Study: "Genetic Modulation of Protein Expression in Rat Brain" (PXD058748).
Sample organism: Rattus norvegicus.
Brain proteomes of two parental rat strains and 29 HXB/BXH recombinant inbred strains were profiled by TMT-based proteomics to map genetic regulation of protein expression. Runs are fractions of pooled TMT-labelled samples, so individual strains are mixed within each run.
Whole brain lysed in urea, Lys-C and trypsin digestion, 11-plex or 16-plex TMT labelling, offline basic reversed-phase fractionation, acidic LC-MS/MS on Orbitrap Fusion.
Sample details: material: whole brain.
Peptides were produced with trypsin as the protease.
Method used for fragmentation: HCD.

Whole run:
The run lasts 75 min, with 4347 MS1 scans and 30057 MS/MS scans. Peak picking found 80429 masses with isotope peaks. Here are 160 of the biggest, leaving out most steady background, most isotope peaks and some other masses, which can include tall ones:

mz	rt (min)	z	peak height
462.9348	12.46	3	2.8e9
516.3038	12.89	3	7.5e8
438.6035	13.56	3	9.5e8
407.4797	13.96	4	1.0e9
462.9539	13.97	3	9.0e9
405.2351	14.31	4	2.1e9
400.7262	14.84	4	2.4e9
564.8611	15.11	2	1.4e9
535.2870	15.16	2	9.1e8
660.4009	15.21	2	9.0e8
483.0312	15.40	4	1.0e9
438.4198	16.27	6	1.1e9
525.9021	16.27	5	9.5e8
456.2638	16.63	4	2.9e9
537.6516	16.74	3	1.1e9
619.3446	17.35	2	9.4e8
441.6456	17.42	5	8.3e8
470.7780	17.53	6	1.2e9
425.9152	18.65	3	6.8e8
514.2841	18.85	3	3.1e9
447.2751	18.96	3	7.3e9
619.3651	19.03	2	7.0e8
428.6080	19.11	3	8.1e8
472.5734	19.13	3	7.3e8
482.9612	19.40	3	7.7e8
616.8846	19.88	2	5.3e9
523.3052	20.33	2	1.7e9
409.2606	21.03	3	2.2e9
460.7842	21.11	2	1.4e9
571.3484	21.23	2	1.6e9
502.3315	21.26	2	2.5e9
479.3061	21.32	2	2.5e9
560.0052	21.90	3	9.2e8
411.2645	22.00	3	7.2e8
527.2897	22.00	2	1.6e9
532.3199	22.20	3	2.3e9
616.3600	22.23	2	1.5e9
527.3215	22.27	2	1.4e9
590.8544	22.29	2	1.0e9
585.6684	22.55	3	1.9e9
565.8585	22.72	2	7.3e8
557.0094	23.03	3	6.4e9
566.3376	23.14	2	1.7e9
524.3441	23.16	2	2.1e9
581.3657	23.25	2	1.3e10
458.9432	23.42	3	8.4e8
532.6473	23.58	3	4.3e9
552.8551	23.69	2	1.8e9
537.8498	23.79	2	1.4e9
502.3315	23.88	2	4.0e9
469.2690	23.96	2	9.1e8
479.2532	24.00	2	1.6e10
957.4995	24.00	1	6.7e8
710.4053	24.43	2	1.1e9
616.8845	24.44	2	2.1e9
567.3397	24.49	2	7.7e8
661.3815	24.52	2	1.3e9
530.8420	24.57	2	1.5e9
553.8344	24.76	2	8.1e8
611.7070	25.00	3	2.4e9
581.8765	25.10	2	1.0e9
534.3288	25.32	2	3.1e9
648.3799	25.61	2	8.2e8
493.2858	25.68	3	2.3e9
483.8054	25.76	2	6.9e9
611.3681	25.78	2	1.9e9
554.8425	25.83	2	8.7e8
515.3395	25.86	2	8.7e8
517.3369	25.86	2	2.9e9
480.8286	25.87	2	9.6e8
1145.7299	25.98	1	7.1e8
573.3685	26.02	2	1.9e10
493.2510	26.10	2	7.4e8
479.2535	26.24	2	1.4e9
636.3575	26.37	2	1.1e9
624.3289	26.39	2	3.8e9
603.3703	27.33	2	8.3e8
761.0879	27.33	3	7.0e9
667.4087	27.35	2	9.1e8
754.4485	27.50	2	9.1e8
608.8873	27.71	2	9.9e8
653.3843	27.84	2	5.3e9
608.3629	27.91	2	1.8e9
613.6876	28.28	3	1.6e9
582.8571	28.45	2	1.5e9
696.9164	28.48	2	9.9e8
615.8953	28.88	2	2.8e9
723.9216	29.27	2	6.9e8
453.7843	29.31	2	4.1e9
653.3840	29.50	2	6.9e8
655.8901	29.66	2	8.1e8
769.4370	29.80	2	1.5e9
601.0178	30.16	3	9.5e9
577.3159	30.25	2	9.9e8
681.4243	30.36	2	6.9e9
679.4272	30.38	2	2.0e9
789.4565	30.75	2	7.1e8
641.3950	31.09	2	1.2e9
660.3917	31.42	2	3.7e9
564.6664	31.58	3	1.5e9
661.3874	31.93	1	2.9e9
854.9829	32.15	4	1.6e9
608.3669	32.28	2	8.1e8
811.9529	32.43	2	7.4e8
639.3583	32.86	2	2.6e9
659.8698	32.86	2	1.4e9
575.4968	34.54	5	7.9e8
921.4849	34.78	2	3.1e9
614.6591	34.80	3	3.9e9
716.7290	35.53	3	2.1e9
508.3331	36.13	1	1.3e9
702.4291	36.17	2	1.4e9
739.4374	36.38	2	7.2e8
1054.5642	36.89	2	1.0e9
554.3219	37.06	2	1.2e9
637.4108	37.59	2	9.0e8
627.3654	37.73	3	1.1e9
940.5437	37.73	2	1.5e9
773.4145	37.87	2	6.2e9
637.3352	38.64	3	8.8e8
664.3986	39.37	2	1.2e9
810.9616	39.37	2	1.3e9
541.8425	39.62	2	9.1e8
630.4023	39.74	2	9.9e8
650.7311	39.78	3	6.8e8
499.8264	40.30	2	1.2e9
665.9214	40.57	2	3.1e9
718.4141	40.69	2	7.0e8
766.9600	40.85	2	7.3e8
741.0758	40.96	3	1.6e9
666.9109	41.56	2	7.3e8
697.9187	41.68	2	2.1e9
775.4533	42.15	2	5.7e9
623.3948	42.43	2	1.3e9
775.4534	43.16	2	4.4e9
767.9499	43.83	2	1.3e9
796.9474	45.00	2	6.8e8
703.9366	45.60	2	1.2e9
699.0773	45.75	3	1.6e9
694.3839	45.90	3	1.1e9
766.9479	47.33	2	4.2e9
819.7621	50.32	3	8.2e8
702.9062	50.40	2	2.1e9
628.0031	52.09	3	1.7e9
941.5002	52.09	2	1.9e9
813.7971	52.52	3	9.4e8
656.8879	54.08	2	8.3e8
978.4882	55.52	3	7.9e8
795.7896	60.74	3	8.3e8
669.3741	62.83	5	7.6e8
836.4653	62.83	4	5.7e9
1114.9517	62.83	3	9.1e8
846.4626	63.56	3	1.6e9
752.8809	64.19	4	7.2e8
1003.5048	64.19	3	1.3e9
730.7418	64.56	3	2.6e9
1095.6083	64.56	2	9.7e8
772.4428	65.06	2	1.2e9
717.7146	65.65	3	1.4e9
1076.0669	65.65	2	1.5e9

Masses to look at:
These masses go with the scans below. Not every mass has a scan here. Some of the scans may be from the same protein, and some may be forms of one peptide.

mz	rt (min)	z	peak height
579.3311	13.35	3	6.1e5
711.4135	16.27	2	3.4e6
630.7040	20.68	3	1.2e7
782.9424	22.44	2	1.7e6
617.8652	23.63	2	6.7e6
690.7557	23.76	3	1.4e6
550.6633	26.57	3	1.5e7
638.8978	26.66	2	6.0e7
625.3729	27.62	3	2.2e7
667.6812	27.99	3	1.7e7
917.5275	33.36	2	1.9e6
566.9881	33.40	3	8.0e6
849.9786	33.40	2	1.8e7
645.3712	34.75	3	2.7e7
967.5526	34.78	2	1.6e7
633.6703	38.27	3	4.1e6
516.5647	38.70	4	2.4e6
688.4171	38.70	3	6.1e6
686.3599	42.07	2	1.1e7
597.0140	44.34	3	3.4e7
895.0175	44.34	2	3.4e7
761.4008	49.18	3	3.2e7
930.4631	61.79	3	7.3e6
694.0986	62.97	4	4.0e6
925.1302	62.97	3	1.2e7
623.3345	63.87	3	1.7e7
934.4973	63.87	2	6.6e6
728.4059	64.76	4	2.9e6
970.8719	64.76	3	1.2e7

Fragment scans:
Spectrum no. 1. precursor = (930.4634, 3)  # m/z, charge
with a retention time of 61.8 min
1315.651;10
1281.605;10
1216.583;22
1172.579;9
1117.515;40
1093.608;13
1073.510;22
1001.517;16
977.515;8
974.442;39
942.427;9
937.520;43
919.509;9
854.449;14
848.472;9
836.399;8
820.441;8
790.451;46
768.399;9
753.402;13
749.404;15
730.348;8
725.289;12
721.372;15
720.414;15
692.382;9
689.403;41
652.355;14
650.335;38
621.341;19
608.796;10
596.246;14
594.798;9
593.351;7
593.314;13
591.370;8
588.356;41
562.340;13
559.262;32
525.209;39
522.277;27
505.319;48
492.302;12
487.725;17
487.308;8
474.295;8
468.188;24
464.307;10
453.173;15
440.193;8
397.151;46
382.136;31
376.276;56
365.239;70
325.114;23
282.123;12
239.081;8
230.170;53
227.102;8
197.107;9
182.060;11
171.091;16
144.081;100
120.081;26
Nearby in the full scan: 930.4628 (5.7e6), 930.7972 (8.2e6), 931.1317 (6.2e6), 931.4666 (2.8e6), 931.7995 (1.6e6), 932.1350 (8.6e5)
Interpreted peaks:
730.348 y6
942.427 y8
1281.605 y11
474.295 b2
768.399 b4
120.081 immonium F
230.170 whole tag
Peptide call: (tmt)-MIM(ox)FLDELGNVPELPDTTEHSR (prob. 0.75); or (tmt)-M(ox)IMFLDELGNVPELPDTTEHSR (prob. 0.15)
The peaks do not settle the modification site.

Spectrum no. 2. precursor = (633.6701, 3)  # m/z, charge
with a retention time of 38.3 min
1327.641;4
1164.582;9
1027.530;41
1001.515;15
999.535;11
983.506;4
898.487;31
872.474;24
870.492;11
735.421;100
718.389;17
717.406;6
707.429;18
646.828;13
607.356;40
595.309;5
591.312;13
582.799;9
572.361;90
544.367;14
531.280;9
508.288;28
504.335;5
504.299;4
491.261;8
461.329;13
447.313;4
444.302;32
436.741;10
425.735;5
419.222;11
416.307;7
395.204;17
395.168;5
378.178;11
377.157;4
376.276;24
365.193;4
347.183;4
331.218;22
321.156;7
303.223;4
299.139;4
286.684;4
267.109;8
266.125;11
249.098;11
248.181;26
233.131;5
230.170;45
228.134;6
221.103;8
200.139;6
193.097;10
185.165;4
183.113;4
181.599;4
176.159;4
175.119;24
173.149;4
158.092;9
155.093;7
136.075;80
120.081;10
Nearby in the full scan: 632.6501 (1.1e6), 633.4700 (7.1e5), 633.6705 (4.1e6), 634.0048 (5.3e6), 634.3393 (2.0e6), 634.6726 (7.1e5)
Interpreted peaks:
175.119 y1
395.204 y3
508.288 y4
607.356 y5
872.474 y7
436.741 y7++
1001.515 y8
1327.641 y10
331.218 b1
444.302 b2
572.361 b3
735.421 b4
898.487 b5
1027.530 b6
1164.582 b7
582.799 b7++
646.828 b8++
158.092 y1-NH3
321.156 y2-NH3
378.178 y3-NH3
491.261 y4-NH3
983.506 y8-H2O
303.223 a1
416.307 a2
544.367 a3
707.429 a4
870.492 a5
999.535 a6
200.139 int. QV-CO
228.134 int. QV
249.098 int. EH-H2O
266.125 int. HQ
267.109 int. EH
365.193 int. HQV
377.157 int. EHQ-H2O
395.168 int. EHQ
136.075 immonium Y
230.170 whole tag
Peptide call: (tmt)-TLQYYEHQVIGYR (prob. 0.99)

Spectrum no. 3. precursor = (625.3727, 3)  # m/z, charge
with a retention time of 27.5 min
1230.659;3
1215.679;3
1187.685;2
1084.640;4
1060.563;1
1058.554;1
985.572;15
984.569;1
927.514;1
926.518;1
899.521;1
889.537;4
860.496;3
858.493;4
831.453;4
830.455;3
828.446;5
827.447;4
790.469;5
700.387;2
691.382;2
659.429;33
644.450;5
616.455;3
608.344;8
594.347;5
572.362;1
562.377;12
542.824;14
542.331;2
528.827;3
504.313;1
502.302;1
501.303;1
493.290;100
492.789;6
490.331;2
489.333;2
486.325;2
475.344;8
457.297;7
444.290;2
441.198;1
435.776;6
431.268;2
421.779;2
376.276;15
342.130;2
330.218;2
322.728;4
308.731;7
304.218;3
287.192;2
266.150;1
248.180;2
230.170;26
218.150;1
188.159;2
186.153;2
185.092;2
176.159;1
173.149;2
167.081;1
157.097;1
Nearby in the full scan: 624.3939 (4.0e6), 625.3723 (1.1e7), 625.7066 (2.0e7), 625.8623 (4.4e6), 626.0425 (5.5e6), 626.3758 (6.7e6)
Interpreted peaks:
376.276 y1
475.344 y2
562.377 y3
659.429 y4
330.218 y4++
790.469 y5
889.537 y6
1230.659 y9
287.192 b1
644.450 b2
322.728 b2++
435.776 b4++
985.572 b5
493.290 b5++
1084.640 b6
542.824 b6++
1215.679 b7
608.344 b7++
700.387 b9++
691.382 b9-H2O++
616.455 a2
1187.685 a7
157.097 int. PS-CO
167.081 int. PS-H2O
185.092 int. PS
342.130 int. PED
441.198 int. PEDV
230.170 whole tag
Peptide call: (tmt)-GK(tmt)PEDVMPSVK(tmt) (prob. 0.99)

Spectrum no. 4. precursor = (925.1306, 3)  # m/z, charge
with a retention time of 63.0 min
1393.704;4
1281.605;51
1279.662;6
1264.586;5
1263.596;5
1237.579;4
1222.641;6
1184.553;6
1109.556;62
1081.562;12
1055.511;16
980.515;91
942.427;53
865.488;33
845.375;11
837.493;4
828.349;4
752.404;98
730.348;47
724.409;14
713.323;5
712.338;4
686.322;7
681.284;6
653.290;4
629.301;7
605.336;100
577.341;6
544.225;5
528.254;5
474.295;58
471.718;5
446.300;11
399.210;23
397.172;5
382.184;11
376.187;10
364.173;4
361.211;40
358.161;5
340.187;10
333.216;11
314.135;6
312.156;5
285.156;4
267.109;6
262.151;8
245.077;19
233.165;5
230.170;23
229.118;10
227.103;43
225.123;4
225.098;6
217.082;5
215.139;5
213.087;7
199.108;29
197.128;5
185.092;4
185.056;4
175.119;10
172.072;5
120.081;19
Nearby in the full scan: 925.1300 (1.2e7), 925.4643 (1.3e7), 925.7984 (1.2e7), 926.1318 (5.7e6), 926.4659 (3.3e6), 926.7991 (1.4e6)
Interpreted peaks:
175.119 y1
262.151 y2
399.210 y3
528.254 y4
629.301 y5
730.348 y6
845.375 y7
942.427 y8
471.718 y8++
1055.511 y9
1184.553 y10
1281.605 y11
361.211 b1
474.295 b2
605.336 b3
752.404 b4
865.488 b5
980.515 b6
1109.556 b7
1222.641 b8
1279.662 b9
1393.704 b10
382.184 y3-NH3
712.338 y6-H2O
713.323 y6-NH3
828.349 y7-NH3
1263.596 y11-H2O
1264.586 y11-NH3
333.216 a1
446.300 a2
577.341 a3
724.409 a4
837.493 a5
1081.562 a7
172.072 int. GN
185.092 int. PD-CO
197.128 int. VP
199.108 int. PE-CO
213.087 int. PD
217.082 int. DT
225.098 int. HS
227.103 int. PE
229.118 int. LD
245.077 int. DE
267.109 int. EH
285.156 int. LGN
314.135 int. PDT
340.187 int. PEL
358.161 int. LDE
376.187 int. FLD
544.225 int. PDTTE
681.284 int. PDTTEH
120.081 immonium F
230.170 whole tag
Peptide call: (tmt)-MIMFLDELGNVPELPDTTEHSR (prob. 0.99)

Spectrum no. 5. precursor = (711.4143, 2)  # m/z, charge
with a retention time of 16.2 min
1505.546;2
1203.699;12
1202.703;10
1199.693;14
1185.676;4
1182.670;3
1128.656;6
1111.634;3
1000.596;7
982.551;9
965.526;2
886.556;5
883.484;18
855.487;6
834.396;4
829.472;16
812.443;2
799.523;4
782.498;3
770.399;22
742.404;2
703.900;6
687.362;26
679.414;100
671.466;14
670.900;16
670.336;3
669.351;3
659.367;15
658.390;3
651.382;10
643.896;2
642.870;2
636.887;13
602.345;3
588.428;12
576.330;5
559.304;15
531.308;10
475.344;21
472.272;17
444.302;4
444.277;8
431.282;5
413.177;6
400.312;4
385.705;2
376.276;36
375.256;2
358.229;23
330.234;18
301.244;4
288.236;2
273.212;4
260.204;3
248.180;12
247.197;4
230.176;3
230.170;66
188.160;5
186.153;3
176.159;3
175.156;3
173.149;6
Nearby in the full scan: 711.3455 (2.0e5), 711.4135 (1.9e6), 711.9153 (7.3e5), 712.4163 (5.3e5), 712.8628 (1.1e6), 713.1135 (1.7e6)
Interpreted peaks:
376.276 y1
475.344 y2
588.428 y3
358.229 b1
472.272 b2
559.304 b3
687.362 b4
834.396 b5
671.466 y4-CH4SO
799.523 y5-CH4SO
886.556 y6-CH4SO
1000.596 y7-CH4SO
669.351 b4-H2O
670.336 b4-NH3
770.399 b5-CH4SO
883.484 b6-CH4SO
982.551 b7-CH4SO
330.234 a1
444.277 a2
531.308 a3
659.367 a4
679.414 precursor-CH4SO++
230.170 whole tag
Peptide call: (tmt)-QNSQM(ox)IVK(tmt) (prob. 0.99)

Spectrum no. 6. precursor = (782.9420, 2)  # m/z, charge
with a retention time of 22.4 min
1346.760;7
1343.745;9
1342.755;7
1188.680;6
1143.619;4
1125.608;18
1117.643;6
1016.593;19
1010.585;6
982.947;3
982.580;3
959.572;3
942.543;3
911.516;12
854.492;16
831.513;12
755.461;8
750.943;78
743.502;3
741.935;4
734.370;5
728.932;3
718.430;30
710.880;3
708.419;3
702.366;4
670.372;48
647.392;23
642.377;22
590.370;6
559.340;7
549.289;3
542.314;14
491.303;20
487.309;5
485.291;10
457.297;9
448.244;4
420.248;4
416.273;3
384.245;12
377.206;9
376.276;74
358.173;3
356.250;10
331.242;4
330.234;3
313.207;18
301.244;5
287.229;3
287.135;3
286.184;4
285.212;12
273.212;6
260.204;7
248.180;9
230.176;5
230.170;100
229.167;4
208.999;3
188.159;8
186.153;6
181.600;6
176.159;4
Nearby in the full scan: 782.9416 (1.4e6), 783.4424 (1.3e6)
Interpreted peaks:
376.276 y1
491.303 y2
590.370 y3
647.392 y4
718.430 y5
831.513 y6
959.572 y7
1016.593 y8
1117.643 y9
1188.680 y10
377.206 b1
448.244 b2
549.289 b3
734.370 b5
942.543 y7-NH3
384.245 b2-CH4SO
485.291 b3-CH4SO
542.314 b4-CH4SO
670.372 b5-CH4SO
854.492 b7-CH4SO
911.516 b8-CH4SO
1010.585 b9-CH4SO
1125.608 b10-CH4SO
420.248 a2
750.943 precursor-CH4SO++
287.135 int. TGQ
358.173 int. ATGQ
230.170 whole tag
Peptide call: (tmt)-M(ox)ATGQIAGVDK(tmt) (prob. 0.99)

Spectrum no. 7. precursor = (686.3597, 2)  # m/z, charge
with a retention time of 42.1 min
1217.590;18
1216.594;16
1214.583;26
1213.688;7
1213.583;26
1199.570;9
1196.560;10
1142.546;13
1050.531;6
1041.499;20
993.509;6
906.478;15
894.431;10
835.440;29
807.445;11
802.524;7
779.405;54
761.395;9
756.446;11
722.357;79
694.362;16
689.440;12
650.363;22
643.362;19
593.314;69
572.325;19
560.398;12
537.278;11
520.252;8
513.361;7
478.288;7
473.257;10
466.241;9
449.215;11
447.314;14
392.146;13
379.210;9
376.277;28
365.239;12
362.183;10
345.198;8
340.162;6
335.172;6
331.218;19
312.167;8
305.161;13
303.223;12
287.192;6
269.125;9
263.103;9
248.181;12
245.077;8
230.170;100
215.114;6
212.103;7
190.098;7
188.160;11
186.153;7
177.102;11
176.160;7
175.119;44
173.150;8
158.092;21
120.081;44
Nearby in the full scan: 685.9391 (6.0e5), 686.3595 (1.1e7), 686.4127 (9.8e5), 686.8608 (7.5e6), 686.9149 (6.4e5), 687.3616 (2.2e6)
Interpreted peaks:
175.119 y1
379.210 y3
466.241 y4
537.278 y5
650.363 y6
779.405 y7
894.431 y8
1041.499 y9
331.218 b1
478.288 b2
593.314 b3
722.357 b4
835.440 b5
906.478 b6
993.509 b7
1050.531 b8
158.092 y1-NH3
305.161 y2-NH3
362.183 y3-NH3
449.215 y4-NH3
520.252 y5-NH3
761.395 y7-H2O
303.223 a1
694.362 a4
807.445 a5
245.077 int. DE
263.103 int. FD
392.146 int. FDE
120.081 immonium F
230.170 whole tag
Peptide call: (tmt)-TFDEIASGFR (prob. 0.99)

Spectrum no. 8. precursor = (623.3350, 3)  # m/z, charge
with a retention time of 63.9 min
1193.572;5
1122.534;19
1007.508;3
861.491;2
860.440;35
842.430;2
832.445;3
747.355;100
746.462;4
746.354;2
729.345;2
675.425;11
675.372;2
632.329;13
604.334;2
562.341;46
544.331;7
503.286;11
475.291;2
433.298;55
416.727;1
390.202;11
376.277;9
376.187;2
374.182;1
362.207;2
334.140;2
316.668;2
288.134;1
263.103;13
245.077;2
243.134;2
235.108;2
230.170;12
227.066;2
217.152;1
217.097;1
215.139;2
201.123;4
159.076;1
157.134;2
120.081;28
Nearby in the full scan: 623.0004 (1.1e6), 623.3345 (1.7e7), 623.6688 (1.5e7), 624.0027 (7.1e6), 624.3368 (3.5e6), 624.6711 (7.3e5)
Interpreted peaks:
376.277 y1
433.298 y2
217.152 y2++
562.341 y3
675.425 y4
746.462 y5
861.491 y6
390.202 b1
503.286 b2
632.329 b3
747.355 b4
860.440 b5
1007.508 b6
1122.534 b7
1193.572 b8
544.331 y3-H2O
729.345 b4-H2O
842.430 b5-H2O
362.207 a1
475.291 a2
604.334 a3
832.445 a5
215.139 int. LE-CO
227.066 int. ED-H2O
235.108 int. FD-CO
243.134 int. LE
245.077 int. ED
263.103 int. FD
334.140 int. FDA
376.187 int. DIF
120.081 immonium F
230.170 whole tag
Peptide call: (tmt)-C(cam)LEDIFDALEGK(tmt) (prob. 0.99)

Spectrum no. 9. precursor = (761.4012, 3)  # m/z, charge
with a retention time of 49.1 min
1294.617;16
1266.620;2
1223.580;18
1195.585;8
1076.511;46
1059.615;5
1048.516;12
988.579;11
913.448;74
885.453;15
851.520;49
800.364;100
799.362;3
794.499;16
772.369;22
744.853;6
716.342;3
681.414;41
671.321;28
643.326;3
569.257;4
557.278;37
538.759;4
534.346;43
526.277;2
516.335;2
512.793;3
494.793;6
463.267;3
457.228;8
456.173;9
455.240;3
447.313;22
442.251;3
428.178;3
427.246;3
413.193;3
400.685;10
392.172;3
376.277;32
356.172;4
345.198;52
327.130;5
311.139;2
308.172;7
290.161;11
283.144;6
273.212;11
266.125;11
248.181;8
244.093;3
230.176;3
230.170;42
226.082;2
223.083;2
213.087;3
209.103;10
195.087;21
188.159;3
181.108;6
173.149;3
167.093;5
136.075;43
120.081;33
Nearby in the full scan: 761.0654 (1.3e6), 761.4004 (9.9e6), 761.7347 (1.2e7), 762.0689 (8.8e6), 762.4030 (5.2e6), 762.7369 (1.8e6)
Interpreted peaks:
376.277 y1
447.313 y2
534.346 y3
681.414 y4
794.499 y5
851.520 y6
988.579 y7
494.793 y7++
1059.615 y8
345.198 b1
442.251 b2
557.278 b3
671.321 b4
800.364 b5
913.448 b6
1076.511 b7
1223.580 b8
1294.617 b9
716.342 b10++
744.853 b11++
516.335 y3-H2O
643.326 a4
772.369 a5
885.453 a6
1048.516 a7
1195.585 a8
1266.620 a9
167.093 int. HG-CO
181.108 int. AH-CO
195.087 int. HG
209.103 int. AH
213.087 int. PD
226.082 int. NE-H2O
244.093 int. NE
266.125 int. AHG
283.144 int. YF-CO
308.172 int. HGL
311.139 int. YF
327.130 int. PDN
356.172 int. FAH
413.193 int. FAHG
455.240 int. HGLF
456.173 int. PDNE
569.257 int. PDNEL
120.081 immonium F
136.075 immonium Y
230.170 whole tag
Peptide call: (tmt)-DPDNELYFAHGLFSAK(tmt) (prob. 0.99)

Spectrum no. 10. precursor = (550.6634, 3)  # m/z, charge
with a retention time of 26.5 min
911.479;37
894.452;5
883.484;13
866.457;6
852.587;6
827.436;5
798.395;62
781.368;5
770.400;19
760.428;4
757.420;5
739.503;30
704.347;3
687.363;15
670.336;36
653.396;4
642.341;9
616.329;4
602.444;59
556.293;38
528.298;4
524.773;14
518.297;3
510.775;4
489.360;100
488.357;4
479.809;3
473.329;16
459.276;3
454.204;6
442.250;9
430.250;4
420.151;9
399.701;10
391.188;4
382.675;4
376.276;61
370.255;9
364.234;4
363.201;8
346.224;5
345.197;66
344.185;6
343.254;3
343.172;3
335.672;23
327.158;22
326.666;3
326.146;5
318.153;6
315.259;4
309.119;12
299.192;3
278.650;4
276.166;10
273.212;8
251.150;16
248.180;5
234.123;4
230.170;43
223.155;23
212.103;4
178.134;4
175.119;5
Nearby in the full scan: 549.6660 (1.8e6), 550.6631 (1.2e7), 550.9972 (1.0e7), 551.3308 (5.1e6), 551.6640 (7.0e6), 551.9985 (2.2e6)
Interpreted peaks:
376.276 y1
489.360 y2
602.444 y3
739.503 y4
370.255 y4++
852.587 y5
653.396 y9++
345.197 b1
442.250 b2
556.293 b3
670.336 b4
798.395 b5
911.479 b6
524.773 b7++
781.368 b5-NH3
894.452 b6-NH3
528.298 a3
642.341 a4
770.400 a5
883.484 a6
212.103 int. PN
223.155 int. LH-CO
251.150 int. LH
326.146 int. PNN
364.234 int. LHI
454.204 int. PNNQ
704.347 int. PNNQLH
230.170 whole tag
Peptide call: (tmt)-DPNNQLHIIK(tmt) (prob. 0.99)

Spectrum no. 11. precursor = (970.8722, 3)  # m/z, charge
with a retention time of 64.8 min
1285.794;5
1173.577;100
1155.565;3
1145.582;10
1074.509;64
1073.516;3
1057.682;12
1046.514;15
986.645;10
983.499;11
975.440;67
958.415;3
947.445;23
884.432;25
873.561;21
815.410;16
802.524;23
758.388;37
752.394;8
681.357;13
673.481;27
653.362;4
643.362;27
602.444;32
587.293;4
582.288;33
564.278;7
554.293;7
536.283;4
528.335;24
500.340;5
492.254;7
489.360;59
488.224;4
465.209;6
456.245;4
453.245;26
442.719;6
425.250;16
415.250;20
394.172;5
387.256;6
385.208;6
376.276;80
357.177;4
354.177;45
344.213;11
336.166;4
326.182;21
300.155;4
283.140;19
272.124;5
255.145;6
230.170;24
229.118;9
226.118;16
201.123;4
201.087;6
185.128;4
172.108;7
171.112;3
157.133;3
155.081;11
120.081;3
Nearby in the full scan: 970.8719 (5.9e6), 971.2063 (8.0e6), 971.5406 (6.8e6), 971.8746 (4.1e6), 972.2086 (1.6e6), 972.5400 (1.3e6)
Interpreted peaks:
376.276 y1
489.360 y2
602.444 y3
673.481 y4
802.524 y5
873.561 y6
986.645 y7
1057.682 y8
1285.794 y10
344.213 b1
415.250 b2
528.335 b3
643.362 b4
758.388 b5
815.410 b6
975.440 b7
1074.509 b8
1173.577 b9
958.415 b7-NH3
1155.565 b9-H2O
387.256 a2
500.340 a3
947.445 a7
1046.514 a8
1145.582 a9
155.081 int. PG
157.133 int. AI-CO
171.112 int. AV
185.128 int. AI
201.087 int. AE
201.123 int. ID-CO
226.118 int. PGA
229.118 int. ID
272.124 int. AEA
283.140 int. PGAG
300.155 int. AID
354.177 int. PGAGA
357.177 int. GAVE
385.208 int. ALAE
453.245 int. PGAGAV
230.170 whole tag
Peptide call: (tmt)-NAIDDGC(cam)VVPGAGAVEVALAEALIK(tmt) (prob. 0.99)

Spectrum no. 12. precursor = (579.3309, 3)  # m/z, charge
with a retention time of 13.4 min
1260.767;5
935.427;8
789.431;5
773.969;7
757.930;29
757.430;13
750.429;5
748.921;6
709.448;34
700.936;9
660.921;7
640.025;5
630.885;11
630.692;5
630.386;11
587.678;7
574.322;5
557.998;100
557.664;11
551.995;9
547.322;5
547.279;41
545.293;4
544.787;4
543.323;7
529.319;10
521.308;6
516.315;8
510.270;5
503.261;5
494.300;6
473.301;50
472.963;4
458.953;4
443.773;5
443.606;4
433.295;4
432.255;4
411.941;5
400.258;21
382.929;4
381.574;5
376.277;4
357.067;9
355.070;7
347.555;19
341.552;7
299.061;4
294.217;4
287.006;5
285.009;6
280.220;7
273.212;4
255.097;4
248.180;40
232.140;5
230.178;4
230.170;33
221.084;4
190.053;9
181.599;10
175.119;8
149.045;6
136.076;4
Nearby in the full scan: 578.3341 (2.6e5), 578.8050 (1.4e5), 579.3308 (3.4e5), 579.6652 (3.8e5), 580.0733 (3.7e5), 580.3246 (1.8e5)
Interpreted peaks:
175.119 y1
232.140 y2
432.255 y4
660.921 y8++
709.448 y9++
473.301 y9+++
773.969 y10++
516.315 y10+++
190.053 b1
700.936 y9-NH3++
255.097 b2-CH4SO
557.998 precursor-CH4SO+++
230.170 whole tag
Peptide call: (ac)-M(ox)EPSSK(tmt)K(tmt)VTGR (prob. 0.75); or other (prob. 0.25)

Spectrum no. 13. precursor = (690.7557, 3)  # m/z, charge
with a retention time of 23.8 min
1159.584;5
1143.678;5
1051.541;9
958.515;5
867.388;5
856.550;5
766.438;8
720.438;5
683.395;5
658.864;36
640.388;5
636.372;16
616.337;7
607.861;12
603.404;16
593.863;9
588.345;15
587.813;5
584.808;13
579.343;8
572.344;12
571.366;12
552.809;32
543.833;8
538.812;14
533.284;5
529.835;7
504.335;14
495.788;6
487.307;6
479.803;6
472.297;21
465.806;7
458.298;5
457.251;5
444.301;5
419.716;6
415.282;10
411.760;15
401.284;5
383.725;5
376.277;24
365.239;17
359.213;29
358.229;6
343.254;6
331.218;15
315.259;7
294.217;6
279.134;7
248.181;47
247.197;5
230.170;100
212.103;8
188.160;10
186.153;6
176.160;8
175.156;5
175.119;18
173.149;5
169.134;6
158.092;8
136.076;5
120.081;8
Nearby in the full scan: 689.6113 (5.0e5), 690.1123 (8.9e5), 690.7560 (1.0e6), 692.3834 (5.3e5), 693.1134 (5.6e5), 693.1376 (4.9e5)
Interpreted peaks:
376.277 y1
504.335 y2
603.404 y3
856.550 y6
294.217 b1++
415.282 b3++
479.803 b4++
543.833 b5++
1143.678 b6
572.344 b6++
607.861 b7++
636.372 b8++
487.307 y2-NH3
230.170 whole tag
Peptide call: (tmt)-K(tmt)LEEQGAGPVVQK(tmt) (prob. 0.99)

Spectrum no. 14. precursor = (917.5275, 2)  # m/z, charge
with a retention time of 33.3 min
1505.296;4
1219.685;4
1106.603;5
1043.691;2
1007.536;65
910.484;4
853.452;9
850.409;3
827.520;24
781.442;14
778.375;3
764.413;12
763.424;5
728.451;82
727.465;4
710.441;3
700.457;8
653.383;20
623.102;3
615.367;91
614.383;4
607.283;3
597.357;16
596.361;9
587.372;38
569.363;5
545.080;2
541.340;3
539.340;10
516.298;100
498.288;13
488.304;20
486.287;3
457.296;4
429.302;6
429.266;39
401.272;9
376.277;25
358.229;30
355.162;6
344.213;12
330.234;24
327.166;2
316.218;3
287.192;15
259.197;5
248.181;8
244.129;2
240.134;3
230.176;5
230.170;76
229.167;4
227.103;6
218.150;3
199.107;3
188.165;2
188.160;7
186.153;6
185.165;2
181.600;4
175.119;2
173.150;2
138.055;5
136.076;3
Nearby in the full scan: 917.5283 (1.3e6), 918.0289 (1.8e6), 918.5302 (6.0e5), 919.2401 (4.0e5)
Interpreted peaks:
376.277 y1
539.340 y2
596.361 y3
653.383 y4
781.442 y5
910.484 y6
1007.536 y7
1106.603 y8
1219.685 y9
287.192 b1
358.229 b2
429.266 b3
516.298 b4
615.367 b5
728.451 b6
827.520 b7
764.413 y5-NH3
498.288 b4-H2O
597.357 b5-H2O
710.441 b6-H2O
259.197 a1
330.234 a2
401.272 a3
488.304 a4
587.372 a5
700.457 a6
199.107 int. PE-CO
227.103 int. PE
355.162 int. PEQ
136.076 immonium Y
230.170 whole tag
Peptide call: (tmt)-GAASVLVPEQGGYK(tmt) (prob. 0.99)

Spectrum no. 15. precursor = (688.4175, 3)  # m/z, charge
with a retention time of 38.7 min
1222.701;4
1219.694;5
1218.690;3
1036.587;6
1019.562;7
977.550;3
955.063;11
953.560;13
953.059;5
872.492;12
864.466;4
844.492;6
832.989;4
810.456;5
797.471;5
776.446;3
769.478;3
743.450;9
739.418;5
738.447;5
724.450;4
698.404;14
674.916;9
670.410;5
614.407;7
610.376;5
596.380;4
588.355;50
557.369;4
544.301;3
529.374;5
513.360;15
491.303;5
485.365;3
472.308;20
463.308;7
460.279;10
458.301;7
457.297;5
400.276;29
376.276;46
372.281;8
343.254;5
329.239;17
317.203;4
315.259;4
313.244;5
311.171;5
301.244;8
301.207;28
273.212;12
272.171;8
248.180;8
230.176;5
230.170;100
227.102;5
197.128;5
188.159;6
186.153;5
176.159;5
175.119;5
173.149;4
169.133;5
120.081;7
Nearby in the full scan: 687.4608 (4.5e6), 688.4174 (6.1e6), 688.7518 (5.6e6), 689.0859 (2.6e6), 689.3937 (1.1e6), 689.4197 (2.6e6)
Interpreted peaks:
376.276 y1
491.303 y2
588.355 y3
596.380 y6++
301.207 b1
400.276 b2
513.360 b3
614.407 b4
743.450 b5
872.492 b6
1019.562 b7
738.447 b9++
844.492 b11++
273.212 a1
372.281 a2
485.365 a3
169.133 int. VP-CO
197.128 int. VP
120.081 immonium F
230.170 whole tag
Peptide call: (tmt)-AVITEEFK(tmt)VPDK(tmt) (prob. 0.99)

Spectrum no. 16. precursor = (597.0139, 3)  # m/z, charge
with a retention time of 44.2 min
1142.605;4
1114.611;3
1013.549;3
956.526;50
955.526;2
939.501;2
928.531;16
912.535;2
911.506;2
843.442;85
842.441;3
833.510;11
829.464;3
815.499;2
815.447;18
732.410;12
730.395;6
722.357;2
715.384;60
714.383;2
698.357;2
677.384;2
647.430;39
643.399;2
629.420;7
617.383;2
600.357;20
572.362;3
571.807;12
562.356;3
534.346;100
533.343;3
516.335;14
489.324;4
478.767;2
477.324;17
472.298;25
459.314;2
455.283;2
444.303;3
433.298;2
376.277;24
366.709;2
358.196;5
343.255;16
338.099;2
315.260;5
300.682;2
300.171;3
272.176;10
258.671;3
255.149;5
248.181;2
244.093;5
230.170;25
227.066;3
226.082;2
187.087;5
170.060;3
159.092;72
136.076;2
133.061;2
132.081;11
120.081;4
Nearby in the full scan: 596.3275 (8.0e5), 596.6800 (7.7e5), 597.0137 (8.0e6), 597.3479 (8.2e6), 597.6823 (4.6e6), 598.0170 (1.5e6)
Interpreted peaks:
376.277 y1
477.324 y2
534.346 y3
647.430 y4
833.510 y5
343.255 b1
472.298 b2
600.357 b3
715.384 b4
843.442 b5
956.526 b6
1142.605 b7
459.314 y2-H2O
516.335 y3-H2O
258.671 y3-H2O++
629.420 y4-H2O
815.499 y5-H2O
698.357 b4-NH3
939.501 b6-NH3
315.260 a1
444.303 a2
572.362 a3
815.447 a5
928.531 a6
1114.611 a7
244.093 int. QD
272.176 int. LW-CO
300.171 int. LW
159.092 immonium W
230.170 whole tag
Peptide call: (tmt)-LEQDQLWIGTK(tmt) (prob. 0.99)

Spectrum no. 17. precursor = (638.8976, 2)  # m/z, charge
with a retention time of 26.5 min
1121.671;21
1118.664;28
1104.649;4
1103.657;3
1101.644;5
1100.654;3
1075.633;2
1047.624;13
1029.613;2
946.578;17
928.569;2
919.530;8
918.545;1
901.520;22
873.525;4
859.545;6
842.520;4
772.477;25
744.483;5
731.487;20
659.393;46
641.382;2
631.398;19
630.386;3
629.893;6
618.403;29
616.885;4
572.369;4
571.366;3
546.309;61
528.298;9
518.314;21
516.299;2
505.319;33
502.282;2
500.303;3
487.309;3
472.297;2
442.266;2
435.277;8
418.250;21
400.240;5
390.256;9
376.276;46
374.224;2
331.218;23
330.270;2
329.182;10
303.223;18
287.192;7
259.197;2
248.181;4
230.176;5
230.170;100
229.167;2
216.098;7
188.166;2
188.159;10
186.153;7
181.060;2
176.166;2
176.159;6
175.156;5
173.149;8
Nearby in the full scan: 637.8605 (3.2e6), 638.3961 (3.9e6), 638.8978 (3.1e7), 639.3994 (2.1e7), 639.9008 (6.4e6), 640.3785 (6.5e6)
Interpreted peaks:
376.276 y1
505.319 y2
618.403 y3
731.487 y4
859.545 y5
946.578 y6
331.218 b1
418.250 b2
546.309 b3
659.393 b4
772.477 b5
901.520 b6
487.309 y2-H2O
842.520 y5-NH3
928.569 y6-H2O
400.240 b2-H2O
528.298 b3-H2O
641.382 b4-H2O
303.223 a1
390.256 a2
518.314 a3
631.398 a4
744.483 a5
873.525 a6
629.893 precursor-H2O++
630.386 precursor-NH3++
216.098 int. SQ
329.182 int. SQL
442.266 int. SQLL
230.170 whole tag
Peptide call: (tmt)-TSQLLEK(tmt) (prob. 0.99)

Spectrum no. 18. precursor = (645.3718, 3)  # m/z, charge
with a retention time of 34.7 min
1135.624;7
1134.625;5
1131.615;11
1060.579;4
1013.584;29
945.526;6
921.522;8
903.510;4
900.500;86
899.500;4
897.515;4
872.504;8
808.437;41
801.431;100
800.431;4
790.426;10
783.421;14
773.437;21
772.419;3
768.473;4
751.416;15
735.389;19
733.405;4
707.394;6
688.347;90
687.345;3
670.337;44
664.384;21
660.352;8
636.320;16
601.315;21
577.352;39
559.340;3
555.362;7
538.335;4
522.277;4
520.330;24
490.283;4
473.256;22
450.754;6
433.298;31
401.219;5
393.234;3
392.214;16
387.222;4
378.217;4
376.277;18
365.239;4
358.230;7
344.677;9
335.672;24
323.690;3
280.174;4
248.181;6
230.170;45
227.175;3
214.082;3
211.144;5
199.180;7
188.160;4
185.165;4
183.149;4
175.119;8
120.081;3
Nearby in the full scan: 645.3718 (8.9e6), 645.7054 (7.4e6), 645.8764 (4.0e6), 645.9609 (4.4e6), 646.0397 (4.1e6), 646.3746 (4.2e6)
Interpreted peaks:
376.277 y1
433.298 y2
520.330 y3
577.352 y4
664.384 y5
751.416 y6
808.437 y7
921.522 y8
358.230 b1
473.256 b2
601.315 b3
688.347 b4
801.431 b5
900.500 b6
1013.584 b7
559.340 y4-H2O
280.174 y4-H2O++
323.690 y5-H2O++
733.405 y6-H2O
790.426 y7-H2O
903.510 y8-H2O
670.337 b4-H2O
783.421 b5-H2O
660.352 a4
773.437 a5
872.504 a6
199.180 int. LL-CO
227.175 int. LL
230.170 whole tag
Peptide call: (tmt)-QDQSIVLLGSSGSGK(tmt) (prob. 0.99)

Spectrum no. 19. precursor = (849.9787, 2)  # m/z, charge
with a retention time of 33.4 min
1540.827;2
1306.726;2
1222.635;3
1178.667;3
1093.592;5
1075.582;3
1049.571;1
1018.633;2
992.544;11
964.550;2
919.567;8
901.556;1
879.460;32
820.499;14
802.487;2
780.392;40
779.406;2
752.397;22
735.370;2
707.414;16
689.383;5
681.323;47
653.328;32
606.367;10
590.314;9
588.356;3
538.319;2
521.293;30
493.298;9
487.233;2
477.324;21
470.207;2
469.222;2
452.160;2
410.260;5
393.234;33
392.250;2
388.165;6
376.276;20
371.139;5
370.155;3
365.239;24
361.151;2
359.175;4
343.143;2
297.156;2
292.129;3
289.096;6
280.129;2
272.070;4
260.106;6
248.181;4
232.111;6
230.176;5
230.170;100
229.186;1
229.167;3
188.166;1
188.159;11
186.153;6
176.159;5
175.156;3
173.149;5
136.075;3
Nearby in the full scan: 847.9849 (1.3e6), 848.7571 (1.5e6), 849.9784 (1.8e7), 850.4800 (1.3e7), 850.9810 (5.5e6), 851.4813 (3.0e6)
Interpreted peaks:
376.276 y1
477.324 y2
606.367 y3
707.414 y4
820.499 y5
919.567 y6
1018.633 y7
1178.667 y8
1306.726 y9
393.234 b1
521.293 b2
681.323 b3
780.392 b4
879.460 b5
992.544 b6
1093.592 b7
1222.635 b8
588.356 y3-H2O
802.487 y5-H2O
901.556 y6-H2O
1075.582 b7-H2O
365.239 a1
493.298 a2
653.328 a3
752.397 a4
964.550 a6
232.111 int. C(cam)V-CO
260.106 int. C(cam)V
289.096 int. QC(cam)
359.175 int. C(cam)VV
388.165 int. QC(cam)V
487.233 int. QC(cam)VV
136.075 immonium Y
230.170 whole tag
Peptide call: (tmt)-YQC(cam)VVLTETK(tmt) (prob. 0.99)

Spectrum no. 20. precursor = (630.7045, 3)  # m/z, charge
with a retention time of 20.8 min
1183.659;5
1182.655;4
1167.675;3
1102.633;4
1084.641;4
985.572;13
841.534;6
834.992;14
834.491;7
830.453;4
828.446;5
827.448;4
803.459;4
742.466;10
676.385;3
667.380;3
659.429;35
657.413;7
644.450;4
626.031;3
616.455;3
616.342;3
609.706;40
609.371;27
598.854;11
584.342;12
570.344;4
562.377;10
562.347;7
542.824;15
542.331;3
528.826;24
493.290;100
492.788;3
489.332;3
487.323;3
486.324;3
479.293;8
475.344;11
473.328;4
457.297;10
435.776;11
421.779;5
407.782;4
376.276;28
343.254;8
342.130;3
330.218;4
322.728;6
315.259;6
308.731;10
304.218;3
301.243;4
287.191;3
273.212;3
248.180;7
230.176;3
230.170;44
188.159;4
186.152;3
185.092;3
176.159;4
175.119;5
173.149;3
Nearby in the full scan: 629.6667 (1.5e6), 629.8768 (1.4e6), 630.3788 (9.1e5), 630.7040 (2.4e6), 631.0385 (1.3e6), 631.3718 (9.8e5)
Compared with scan 3, this peptide measures about 16.00 Da heavier. The peaks in common include scan 3's b5++, b6, b6++, y1, y2, y3, y4 and y4++. Shifted by that mass, divided by the ion's charge: that scan's b7++ to 616.342.
Interpreted peaks:
376.276 y1
475.344 y2
562.377 y3
659.429 y4
330.218 y4++
287.191 b1
644.450 b2
322.728 b2++
435.776 b4++
985.572 b5
493.290 b5++
1084.641 b6
542.824 b6++
616.342 b7++
742.466 y5-CH4SO
841.534 y6-CH4SO
1182.655 y9-CH4SO
1167.675 b7-CH4SO
616.455 a2
609.371 precursor-CH4SO+++
185.092 int. PS
342.130 int. PED
230.170 whole tag
609.706 precursor-CH4SO+++ 13C
1183.659 y9-CH4SO 13C
Peptide call: (tmt)-GK(tmt)PEDVM(ox)PSVK(tmt) (prob. 0.99)

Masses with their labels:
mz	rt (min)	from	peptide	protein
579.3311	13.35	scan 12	(ac)-M(ox)EPSSK(tmt)K(tmt)VTGR (uncertain)	Slc2a1, if the peptide is right
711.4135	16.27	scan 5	(tmt)-QNSQM(ox)IVK(tmt)	Myo18a
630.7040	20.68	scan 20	(tmt)-GK(tmt)PEDVM(ox)PSVK(tmt)	Ubfd1
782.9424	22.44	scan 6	(tmt)-M(ox)ATGQIAGVDK(tmt)	Eml4
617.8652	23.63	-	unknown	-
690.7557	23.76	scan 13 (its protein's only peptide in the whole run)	(tmt)-K(tmt)LEEQGAGPVVQK(tmt)	Kctd1 (rests on one peptide)
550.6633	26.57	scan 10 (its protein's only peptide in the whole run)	(tmt)-DPNNQLHIIK(tmt)	Trappc8 (rests on one peptide)
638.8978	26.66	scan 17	(tmt)-TSQLLEK(tmt)	Dctn1
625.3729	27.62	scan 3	(tmt)-GK(tmt)PEDVMPSVK(tmt)	Ubfd1
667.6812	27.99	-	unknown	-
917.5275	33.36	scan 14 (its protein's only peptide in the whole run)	(tmt)-GAASVLVPEQGGYK(tmt)	Traf3 (rests on one peptide)
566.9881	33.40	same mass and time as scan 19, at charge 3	(tmt)-YQC(cam)VVLTETK(tmt)	Uba6
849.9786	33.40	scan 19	(tmt)-YQC(cam)VVLTETK(tmt)	Uba6
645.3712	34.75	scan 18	(tmt)-QDQSIVLLGSSGSGK(tmt)	Myo18a
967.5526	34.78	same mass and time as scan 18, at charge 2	(tmt)-QDQSIVLLGSSGSGK(tmt)	Myo18a
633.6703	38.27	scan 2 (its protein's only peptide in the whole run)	(tmt)-TLQYYEHQVIGYR	Gucy1a2 (rests on one peptide)
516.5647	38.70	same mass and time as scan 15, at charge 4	(tmt)-AVITEEFK(tmt)VPDK(tmt)	Fubp3
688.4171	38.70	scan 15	(tmt)-AVITEEFK(tmt)VPDK(tmt)	Fubp3
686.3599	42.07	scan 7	(tmt)-TFDEIASGFR	Slc2a1
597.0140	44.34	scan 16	(tmt)-LEQDQLWIGTK(tmt)	Ubfd1
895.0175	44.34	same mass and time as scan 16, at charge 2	(tmt)-LEQDQLWIGTK(tmt)	Ubfd1
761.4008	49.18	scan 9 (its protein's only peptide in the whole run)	(tmt)-DPDNELYFAHGLFSAK(tmt)	Plcxd3 (rests on one peptide)
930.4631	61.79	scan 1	(tmt)-MIM(ox)FLDELGNVPELPDTTEHSR (site uncertain)	Rasa1
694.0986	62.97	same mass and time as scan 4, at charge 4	(tmt)-MIMFLDELGNVPELPDTTEHSR	Rasa1
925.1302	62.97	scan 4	(tmt)-MIMFLDELGNVPELPDTTEHSR	Rasa1
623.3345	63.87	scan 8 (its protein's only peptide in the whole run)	(tmt)-C(cam)LEDIFDALEGK(tmt)	Cpt2 (rests on one peptide)
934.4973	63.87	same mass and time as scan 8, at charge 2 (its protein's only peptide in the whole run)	(tmt)-C(cam)LEDIFDALEGK(tmt)	Cpt2 (rests on one peptide)
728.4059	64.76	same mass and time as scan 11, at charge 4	(tmt)-NAIDDGC(cam)VVPGAGAVEVALAEALIK(tmt)	Cct6a
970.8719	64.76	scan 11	(tmt)-NAIDDGC(cam)VVPGAGAVEVALAEALIK(tmt)	Cct6a

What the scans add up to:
- Scans 3, 16 and 20: 2 peptides of Ubiquitin domain-containing protein UBFD1 (Ubfd1, A6I8V8). These scans cover residues 256-266 and 294-304 of its 368 residues.
- Scans 5 and 18: 2 peptides of Unconventional myosin-XVIIIa (Myo18a, D3ZFD0). These scans cover residues 130-137 and 490-504 of its 2044 residues.